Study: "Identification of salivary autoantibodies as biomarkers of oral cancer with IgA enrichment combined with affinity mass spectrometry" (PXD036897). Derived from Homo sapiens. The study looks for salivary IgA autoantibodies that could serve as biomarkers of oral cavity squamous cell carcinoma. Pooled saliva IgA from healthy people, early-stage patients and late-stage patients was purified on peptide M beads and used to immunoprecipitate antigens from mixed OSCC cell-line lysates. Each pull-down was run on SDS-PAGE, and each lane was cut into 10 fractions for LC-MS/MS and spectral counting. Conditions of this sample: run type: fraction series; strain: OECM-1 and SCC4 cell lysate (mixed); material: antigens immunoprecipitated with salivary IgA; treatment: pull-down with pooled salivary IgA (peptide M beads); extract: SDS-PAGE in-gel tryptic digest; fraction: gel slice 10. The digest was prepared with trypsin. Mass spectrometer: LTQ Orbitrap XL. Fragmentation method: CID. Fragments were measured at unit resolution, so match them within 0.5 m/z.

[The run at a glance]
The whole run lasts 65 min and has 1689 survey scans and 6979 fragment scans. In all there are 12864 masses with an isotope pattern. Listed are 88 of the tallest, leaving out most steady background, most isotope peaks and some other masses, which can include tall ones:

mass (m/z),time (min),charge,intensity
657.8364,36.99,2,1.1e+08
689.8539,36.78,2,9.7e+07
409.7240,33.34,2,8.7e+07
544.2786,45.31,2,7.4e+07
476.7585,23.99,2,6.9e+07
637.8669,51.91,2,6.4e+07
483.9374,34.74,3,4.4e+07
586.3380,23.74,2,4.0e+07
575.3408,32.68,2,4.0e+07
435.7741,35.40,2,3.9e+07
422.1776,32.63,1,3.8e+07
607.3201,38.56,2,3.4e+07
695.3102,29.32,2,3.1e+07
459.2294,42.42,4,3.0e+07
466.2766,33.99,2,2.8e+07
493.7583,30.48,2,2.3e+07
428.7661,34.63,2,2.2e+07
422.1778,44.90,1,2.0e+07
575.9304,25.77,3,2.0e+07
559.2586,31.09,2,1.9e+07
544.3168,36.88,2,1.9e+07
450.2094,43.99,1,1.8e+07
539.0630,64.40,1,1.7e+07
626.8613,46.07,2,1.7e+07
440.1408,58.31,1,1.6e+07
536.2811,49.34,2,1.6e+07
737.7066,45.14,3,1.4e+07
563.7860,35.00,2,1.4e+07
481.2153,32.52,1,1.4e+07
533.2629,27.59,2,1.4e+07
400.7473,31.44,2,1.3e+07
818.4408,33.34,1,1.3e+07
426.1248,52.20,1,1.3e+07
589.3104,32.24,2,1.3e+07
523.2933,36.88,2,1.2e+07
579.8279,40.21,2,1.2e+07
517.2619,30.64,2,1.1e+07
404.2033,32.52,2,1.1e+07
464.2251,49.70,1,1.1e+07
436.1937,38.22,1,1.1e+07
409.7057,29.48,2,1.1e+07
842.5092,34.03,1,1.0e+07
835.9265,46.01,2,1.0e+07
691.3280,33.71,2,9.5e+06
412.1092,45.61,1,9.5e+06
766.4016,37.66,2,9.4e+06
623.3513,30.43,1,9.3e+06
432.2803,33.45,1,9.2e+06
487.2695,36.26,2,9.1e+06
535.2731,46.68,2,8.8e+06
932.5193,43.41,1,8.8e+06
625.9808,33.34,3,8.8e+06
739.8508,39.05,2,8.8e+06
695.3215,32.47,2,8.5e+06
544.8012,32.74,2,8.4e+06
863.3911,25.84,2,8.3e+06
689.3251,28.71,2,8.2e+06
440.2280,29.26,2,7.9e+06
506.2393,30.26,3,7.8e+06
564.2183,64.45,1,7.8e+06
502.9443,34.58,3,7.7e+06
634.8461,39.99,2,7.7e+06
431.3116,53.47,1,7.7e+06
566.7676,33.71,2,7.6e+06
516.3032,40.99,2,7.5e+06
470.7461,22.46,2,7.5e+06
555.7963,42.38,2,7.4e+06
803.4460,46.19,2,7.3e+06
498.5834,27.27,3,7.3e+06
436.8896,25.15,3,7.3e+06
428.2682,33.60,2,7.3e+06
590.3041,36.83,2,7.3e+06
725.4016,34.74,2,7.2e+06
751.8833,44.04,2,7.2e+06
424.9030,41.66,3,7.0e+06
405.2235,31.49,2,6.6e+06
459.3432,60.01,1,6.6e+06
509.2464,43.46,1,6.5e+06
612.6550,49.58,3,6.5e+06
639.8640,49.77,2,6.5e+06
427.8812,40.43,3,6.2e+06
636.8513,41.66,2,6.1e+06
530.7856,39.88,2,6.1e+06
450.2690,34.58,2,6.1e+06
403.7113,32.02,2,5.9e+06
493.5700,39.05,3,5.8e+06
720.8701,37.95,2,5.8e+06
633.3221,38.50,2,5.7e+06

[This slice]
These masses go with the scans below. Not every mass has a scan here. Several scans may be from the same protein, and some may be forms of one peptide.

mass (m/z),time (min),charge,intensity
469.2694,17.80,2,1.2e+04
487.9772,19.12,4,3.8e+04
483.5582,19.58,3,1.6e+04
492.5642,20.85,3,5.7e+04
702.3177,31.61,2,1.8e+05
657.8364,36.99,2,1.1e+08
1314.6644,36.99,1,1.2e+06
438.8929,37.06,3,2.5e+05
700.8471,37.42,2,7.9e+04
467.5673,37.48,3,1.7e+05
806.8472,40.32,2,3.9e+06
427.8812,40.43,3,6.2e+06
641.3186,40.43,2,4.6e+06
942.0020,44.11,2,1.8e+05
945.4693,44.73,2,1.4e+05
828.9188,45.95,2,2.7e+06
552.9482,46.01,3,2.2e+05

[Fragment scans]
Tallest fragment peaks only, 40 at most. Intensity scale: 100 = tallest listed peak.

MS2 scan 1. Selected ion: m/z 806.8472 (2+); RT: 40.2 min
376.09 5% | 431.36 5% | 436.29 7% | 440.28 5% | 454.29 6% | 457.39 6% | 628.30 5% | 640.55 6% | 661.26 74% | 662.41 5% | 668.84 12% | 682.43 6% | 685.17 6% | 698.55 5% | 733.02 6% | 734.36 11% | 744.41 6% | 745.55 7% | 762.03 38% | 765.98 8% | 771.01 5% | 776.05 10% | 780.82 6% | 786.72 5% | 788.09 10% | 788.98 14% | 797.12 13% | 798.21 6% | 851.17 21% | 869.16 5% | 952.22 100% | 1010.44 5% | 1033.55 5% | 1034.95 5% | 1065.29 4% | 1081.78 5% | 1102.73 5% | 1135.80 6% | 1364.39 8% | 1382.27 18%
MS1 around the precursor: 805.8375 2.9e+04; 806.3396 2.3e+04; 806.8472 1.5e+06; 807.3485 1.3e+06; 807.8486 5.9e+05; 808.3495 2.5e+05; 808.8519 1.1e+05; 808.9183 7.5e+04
Explained peaks: -
Proposed peptide: unidentified

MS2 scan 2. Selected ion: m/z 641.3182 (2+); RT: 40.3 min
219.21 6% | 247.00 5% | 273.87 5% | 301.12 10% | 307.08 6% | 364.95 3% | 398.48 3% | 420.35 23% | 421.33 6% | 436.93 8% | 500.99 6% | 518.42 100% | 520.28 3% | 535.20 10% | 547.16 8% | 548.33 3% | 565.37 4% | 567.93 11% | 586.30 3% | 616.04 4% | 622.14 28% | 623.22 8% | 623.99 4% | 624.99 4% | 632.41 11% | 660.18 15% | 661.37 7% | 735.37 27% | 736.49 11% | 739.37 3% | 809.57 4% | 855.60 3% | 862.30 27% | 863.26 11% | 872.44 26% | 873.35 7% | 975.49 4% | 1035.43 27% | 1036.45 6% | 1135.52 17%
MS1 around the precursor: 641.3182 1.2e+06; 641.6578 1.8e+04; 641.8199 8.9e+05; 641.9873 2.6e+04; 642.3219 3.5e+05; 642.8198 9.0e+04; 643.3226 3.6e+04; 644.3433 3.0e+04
Explained peaks: 307.08 = y2 +C[Carbamidomethyl]K, 420.35 = y3 +L, 535.20 = y4 +D, 622.14 = y5 +S, 735.37 = y6 +L, 872.44 = y7 +H, 436.93 = y7++, 1035.43 = y8 +Y, 518.42 = y8++, 567.93 = y9++ +V, 247.00 = b2 +FV, 547.16 = b4 +YH, 660.18 = b5 +L, 862.30 = b7 +SD, 975.49 = b8 +L, 1135.52 = b9 +C[Carbamidomethyl], 219.21 = a2, 632.41 = p-H2O++, 421.33 = y3 M+1, 548.33 = b4 M+1, 623.22 = y5 M+1, 661.37 = b5 M+1, 736.49 = y6 M+1, 863.26 = b7 M+1, 873.35 = y7 M+1, 1036.45 = y8 M+1
Proposed peptide: FVYHLSDLC[Carbamidomethyl]K, probability 99%
Source protein: Immunoglobulin J chain (JCHAIN, P01591)

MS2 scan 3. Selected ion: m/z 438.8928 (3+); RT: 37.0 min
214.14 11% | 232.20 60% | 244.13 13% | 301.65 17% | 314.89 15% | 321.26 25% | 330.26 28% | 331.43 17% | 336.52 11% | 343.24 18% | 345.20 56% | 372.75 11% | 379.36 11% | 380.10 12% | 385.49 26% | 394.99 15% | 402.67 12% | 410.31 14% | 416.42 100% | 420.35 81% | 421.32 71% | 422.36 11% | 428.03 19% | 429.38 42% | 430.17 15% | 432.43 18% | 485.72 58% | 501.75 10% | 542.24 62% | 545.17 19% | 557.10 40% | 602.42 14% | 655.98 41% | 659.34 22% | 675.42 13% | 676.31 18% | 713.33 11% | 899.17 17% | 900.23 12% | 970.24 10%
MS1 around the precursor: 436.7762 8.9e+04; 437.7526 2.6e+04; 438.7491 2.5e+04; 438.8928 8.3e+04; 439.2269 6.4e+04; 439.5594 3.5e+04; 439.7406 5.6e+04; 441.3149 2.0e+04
Explained peaks: 232.20 = y2 +GR, 345.20 = y3 +L, 416.42 = y4 +A, 545.17 = y5 +E, 301.65 = y6++ +G, 659.34 = y7 +G, 330.26 = y7++, 380.10 = y8++ +V, 501.75 = y10++ +DE, 428.03 = b4, 557.10 = b5 +E, 655.98 = b6 +V, 713.33 = b7 +G, 385.49 = b8++ +G, 899.17 = b9 +E, 970.24 = b10 +A, 485.72 = b10++, 542.24 = b11++ +L, 321.26 = y7-H2O++, 214.14 = b2 or y2-H2O, 900.23 = b9 M+1
Proposed peptide: VNVDEVGGEALGR, probability 99%
Source protein: Hemoglobin subunit beta (HBB, P68871) (or a close relative)

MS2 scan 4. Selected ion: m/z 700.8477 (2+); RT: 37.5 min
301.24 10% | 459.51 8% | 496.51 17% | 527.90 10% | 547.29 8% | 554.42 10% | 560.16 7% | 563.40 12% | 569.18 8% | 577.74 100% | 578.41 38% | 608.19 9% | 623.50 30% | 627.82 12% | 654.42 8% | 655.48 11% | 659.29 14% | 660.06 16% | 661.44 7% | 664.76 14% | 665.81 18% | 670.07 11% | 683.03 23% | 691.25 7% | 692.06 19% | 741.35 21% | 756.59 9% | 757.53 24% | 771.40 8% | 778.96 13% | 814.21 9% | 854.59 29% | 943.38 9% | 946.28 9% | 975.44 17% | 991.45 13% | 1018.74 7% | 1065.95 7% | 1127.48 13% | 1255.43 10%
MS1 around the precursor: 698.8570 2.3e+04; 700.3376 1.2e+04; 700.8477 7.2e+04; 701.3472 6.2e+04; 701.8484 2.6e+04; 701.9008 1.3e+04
Against scan 2, the neutral mass is about 119.06 Da heavier. Recurring here: scan 2's b4 and b8. Moved by the same mass, divided by the ion's charge: scan 2's y4 to 654.42 (y5 here), y5 to 741.35 (y6 here), y7 to 991.45 (y8 here), y7++ to 496.51 (y8++ here), y8++ to 577.74 (y9++ here).
Explained peaks: 654.42 = y5, 741.35 = y6 +S, 991.45 = y8 +HL, 496.51 = y8++, 577.74 = y9++ +Y, 547.29 = b4, 975.44 = b8, 692.06 = p-H2O++
Proposed peptide: FVYHLSDLC[Trioxidation]KK, probability 85% / none of these, probability 15%
Source protein: Immunoglobulin J chain (JCHAIN, P01591)

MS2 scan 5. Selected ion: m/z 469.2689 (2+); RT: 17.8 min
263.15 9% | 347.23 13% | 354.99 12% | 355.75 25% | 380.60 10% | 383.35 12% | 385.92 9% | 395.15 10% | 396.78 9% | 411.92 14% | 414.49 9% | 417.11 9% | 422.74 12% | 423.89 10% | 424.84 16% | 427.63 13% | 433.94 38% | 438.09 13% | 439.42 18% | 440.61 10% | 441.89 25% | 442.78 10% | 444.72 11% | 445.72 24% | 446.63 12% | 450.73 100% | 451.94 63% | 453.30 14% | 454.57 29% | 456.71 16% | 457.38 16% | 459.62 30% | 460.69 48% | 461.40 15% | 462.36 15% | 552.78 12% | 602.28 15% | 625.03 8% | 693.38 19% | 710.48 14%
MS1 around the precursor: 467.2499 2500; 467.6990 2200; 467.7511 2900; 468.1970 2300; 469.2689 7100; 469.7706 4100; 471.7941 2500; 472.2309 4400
Explained peaks: 460.69 = p-H2O++
Proposed peptide: RLQDLHR, probability 40% / none of these, probability 60%
Source protein: Kinesin-like protein KIF16B (KIF16B, Q96L93), if the peptide is right

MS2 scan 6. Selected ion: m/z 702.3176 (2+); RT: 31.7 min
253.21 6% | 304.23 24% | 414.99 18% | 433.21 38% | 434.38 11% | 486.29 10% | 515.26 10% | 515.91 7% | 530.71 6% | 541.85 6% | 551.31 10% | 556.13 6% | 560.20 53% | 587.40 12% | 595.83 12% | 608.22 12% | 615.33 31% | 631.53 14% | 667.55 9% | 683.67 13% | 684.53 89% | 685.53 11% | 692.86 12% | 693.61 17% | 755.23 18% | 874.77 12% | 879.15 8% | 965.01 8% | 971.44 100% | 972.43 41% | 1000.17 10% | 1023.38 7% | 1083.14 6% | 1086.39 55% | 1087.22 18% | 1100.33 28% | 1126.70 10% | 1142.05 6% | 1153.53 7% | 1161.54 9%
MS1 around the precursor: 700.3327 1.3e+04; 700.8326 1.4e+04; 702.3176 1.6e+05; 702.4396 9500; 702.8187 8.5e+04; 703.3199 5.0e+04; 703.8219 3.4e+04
Explained peaks: -
Proposed peptide: no confident match

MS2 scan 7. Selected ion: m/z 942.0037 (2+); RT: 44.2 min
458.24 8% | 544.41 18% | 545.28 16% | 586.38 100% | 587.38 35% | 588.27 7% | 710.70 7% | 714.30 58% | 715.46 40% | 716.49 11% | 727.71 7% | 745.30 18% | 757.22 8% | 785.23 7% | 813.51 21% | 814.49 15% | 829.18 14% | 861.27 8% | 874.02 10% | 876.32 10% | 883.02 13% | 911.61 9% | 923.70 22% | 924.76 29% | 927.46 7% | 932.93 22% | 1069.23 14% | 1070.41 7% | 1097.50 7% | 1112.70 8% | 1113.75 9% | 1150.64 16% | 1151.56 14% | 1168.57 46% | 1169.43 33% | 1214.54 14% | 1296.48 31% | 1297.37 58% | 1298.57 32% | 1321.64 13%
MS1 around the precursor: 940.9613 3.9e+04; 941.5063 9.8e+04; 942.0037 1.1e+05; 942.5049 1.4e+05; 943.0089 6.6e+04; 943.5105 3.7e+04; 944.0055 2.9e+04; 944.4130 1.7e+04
Explained peaks: 911.61 = y8, 1168.57 = y10 +QE, 1296.48 = y11 +K, 714.30 = y12++ +M, 1150.64 = b10-H2O or y10-H2O, 932.93 = p-H2O++, 1169.43 = y10 M+1
Proposed peptide: E[Methyl]LAKMKQEPVKPEEGR, probability 45% / ELAKMKQE[Methyl]PVKPEEGR, probability 20% / ELAK[Methyl]MKQEPVKPEEGR, probability 15% / ELAKMK[Methyl]QEPVKPEEGR, probability 5%
Same sequence; the site is what is uncertain.
Source protein: Transforming protein RhoA (RHOA, P61586)

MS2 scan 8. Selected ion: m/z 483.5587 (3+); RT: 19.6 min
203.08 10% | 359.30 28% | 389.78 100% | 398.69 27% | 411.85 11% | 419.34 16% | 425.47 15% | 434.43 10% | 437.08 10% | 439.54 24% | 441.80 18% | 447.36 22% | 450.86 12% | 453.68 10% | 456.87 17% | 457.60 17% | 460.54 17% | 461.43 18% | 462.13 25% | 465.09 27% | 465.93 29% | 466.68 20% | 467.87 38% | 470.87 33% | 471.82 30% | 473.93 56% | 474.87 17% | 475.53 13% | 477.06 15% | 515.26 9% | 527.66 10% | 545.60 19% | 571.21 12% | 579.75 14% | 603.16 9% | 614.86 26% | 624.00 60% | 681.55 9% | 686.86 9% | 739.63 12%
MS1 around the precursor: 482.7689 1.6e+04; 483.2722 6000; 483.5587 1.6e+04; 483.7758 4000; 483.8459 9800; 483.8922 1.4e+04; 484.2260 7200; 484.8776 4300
Explained peaks: -
Proposed peptide: unidentified

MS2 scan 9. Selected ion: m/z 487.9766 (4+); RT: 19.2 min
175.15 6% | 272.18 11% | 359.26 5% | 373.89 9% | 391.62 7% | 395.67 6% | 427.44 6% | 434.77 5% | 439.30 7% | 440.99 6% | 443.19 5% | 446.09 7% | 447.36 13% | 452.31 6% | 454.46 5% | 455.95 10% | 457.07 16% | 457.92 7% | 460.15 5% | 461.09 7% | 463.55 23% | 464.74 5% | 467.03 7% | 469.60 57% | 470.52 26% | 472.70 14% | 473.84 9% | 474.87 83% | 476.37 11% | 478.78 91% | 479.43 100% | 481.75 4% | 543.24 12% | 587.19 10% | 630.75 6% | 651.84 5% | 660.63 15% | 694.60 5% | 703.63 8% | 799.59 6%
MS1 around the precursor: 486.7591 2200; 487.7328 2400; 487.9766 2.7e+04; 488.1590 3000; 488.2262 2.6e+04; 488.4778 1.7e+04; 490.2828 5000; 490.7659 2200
Explained peaks: 175.15 = y1 +R, 359.26 = y3 +IA, 587.19 = y5 +VE, 660.63 = y11++, 457.07 = b4-NH3
Proposed peptide: [Acetyl]-MEGNRDEAEKC[Carbamidomethyl]VEIAR, probability 90%
Source protein: DnaJ homolog subfamily B member 14 (DNAJB14, Q8TBM8)

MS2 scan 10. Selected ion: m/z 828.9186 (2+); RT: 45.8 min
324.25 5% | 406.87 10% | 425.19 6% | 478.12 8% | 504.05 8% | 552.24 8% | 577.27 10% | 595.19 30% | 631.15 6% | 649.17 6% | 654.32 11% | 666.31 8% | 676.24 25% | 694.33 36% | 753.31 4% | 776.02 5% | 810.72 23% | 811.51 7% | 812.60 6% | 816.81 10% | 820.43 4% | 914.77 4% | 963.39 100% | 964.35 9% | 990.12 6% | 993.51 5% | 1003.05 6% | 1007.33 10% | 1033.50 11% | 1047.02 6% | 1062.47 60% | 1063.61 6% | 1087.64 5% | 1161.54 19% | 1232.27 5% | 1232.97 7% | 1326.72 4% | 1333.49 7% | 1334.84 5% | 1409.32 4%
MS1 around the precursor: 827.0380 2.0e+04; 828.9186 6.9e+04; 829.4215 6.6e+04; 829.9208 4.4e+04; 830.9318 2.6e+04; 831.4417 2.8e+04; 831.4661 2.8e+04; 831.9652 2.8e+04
Explained peaks: 654.32 = y6, 753.31 = y7 +V, 963.39 = y9 +PL, 1062.47 = y10 +V, 1161.54 = y11 +V, 1333.49 = y13 +TA, 324.25 = b2 +C[Carbamidomethyl]Y, 425.19 = b3 +T, 595.19 = b5 +AV, 694.33 = b6 +V, 406.87 = b3-H2O, 478.12 = b4-H2O, 577.27 = b5-H2O, 676.24 = b6-H2O, 666.31 = a6, 964.35 = y9 M+1, 1063.61 = y10 M+1
Proposed peptide: C[Carbamidomethyl]YTAVVPLVYGGETK, probability 99%
Source protein: Immunoglobulin J chain (JCHAIN, P01591)

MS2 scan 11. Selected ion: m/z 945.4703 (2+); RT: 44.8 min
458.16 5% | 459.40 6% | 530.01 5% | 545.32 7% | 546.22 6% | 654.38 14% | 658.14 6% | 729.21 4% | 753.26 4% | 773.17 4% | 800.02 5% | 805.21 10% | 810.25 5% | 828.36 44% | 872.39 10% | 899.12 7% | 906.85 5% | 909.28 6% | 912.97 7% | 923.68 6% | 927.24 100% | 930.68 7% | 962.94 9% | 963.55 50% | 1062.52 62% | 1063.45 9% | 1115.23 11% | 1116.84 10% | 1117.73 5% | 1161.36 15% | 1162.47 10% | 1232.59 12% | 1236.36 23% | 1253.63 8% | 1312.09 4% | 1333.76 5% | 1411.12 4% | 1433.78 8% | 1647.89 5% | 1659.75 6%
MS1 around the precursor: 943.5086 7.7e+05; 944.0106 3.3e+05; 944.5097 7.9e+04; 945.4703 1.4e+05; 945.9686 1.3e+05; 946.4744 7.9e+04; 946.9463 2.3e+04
Against scan 10, the neutral mass is about 233.10 Da heavier. Shared peaks include that scan's y6, y7, y9, y10, y11 and y13. Shifted by that mass: scan 10's b3 to 658.14 (b5 here), b5 to 828.36 (b7 here), b6 to 927.24 (b8 here).
Explained peaks: 654.38 = y6, 753.26 = y7 +V, 963.55 = y9 +PL, 1062.52 = y10 +V, 1161.36 = y11 +V, 1232.59 = y12 +A, 1333.76 = y13 +T, 1647.89 = y15 +C[Trioxidation]Y, 658.14 = b5, 729.21 = b6 +A, 828.36 = b7 +V, 927.24 = b8 +V, 1236.36 = b11 +PLV, 872.39 = b16++, 810.25 = b7-H2O, 909.28 = b8-H2O, 1063.45 = y10 M+1, 1162.47 = y11 M+1
Proposed peptide: NKC[Trioxidation]YTAVVPLVYGGETK, probability 85% / none of these, probability 15%
Source protein: Immunoglobulin J chain (JCHAIN, P01591)

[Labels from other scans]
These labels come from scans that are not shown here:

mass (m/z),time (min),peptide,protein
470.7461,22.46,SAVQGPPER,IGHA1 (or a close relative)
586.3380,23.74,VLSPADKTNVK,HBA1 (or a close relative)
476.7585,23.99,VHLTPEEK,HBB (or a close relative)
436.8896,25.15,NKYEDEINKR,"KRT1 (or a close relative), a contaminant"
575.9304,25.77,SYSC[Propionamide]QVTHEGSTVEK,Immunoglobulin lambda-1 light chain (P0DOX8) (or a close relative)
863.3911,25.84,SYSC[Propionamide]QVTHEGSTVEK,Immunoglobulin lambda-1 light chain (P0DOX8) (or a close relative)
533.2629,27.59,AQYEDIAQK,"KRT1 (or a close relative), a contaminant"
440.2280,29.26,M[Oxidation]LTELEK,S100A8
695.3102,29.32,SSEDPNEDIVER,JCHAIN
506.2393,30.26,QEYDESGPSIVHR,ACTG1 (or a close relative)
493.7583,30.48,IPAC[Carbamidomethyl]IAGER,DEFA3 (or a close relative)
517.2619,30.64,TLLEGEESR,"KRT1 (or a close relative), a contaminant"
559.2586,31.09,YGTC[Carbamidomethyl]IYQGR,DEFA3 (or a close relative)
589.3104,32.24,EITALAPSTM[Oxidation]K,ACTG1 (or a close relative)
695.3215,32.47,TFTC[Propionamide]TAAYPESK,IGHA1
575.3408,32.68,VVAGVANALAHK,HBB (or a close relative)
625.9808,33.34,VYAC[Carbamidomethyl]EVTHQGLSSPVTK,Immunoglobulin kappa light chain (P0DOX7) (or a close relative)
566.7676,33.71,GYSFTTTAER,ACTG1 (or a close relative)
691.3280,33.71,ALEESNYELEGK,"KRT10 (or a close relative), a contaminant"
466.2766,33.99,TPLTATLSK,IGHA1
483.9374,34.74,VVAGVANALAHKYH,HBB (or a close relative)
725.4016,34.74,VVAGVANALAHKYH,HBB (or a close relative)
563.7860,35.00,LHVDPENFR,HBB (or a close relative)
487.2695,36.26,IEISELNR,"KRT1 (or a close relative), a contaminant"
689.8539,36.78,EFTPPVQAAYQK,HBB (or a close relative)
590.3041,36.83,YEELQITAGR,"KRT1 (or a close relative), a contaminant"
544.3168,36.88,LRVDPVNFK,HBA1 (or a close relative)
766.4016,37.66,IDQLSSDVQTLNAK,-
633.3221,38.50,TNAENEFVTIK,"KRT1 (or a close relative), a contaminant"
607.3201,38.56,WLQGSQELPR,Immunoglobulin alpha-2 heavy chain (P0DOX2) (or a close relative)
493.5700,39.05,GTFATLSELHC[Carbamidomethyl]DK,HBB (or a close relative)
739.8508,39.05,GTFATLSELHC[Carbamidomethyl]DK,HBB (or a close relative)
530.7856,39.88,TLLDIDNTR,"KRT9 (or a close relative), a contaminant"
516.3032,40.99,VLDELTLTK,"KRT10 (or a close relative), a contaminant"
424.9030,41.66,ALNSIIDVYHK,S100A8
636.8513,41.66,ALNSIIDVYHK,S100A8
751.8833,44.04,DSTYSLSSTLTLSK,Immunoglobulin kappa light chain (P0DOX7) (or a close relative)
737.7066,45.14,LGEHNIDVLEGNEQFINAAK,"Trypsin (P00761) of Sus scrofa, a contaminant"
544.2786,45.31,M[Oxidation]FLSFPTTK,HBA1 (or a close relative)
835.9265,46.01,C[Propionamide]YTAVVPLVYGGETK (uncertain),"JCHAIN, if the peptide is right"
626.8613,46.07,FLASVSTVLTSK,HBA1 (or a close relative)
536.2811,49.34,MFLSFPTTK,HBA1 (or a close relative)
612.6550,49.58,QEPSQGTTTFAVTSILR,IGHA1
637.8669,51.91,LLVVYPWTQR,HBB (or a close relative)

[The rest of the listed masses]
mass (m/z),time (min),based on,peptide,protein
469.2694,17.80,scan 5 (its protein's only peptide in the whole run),RLQDLHR (only a guess),"KIF16B, if the peptide is right (rests on one peptide)"
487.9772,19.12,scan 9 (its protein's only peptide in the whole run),[Acetyl]-MEGNRDEAEKC[Carbamidomethyl]VEIAR,DNAJB14 (rests on one peptide)
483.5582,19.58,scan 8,no label,-
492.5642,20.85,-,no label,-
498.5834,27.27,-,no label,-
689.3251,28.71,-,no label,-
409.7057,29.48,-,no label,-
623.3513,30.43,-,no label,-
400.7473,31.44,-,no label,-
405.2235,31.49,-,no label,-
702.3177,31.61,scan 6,no label,-
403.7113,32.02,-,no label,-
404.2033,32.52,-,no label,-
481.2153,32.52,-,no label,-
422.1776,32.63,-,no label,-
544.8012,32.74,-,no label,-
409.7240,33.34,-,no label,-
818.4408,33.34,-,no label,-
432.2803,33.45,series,"probably a PEG-type polymer or detergent, one of a series 44.026 Da apart in neutral mass",-
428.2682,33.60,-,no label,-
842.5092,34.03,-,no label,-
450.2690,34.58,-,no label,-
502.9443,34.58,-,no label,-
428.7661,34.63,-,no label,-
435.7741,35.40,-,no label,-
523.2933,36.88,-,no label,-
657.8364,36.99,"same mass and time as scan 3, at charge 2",VNVDEVGGEALGR,HBB (or a close relative)
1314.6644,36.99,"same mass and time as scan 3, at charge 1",VNVDEVGGEALGR,HBB (or a close relative)
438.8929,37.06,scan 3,VNVDEVGGEALGR,HBB (or a close relative)
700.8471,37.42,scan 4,FVYHLSDLC[Trioxidation]KK,JCHAIN
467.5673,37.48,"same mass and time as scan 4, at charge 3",FVYHLSDLC[Trioxidation]KK,JCHAIN
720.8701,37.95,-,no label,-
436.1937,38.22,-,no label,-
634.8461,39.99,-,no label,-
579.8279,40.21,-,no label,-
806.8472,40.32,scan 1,no label,-
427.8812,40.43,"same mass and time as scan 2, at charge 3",FVYHLSDLC[Carbamidomethyl]K,JCHAIN
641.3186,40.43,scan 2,FVYHLSDLC[Carbamidomethyl]K,JCHAIN
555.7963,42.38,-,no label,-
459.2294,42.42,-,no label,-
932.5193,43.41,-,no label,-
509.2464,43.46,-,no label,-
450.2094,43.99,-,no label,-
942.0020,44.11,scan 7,E[Methyl]LAKMKQEPVKPEEGR (site uncertain),RHOA
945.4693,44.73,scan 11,NKC[Trioxidation]YTAVVPLVYGGETK,JCHAIN
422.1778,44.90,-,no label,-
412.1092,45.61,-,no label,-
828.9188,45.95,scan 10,C[Carbamidomethyl]YTAVVPLVYGGETK,JCHAIN
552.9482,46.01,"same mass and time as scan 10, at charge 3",C[Carbamidomethyl]YTAVVPLVYGGETK,JCHAIN
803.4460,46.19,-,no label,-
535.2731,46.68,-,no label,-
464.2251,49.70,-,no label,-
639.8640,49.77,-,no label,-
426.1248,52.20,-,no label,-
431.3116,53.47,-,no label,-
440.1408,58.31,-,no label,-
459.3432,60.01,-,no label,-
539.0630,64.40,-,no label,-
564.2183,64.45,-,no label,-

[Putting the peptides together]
- Scans 2, 4, 10 and 11: 4 peptides of Immunoglobulin J chain (JCHAIN, P01591). These scans cover residues 83-93 and 129-145 of its 159 residues.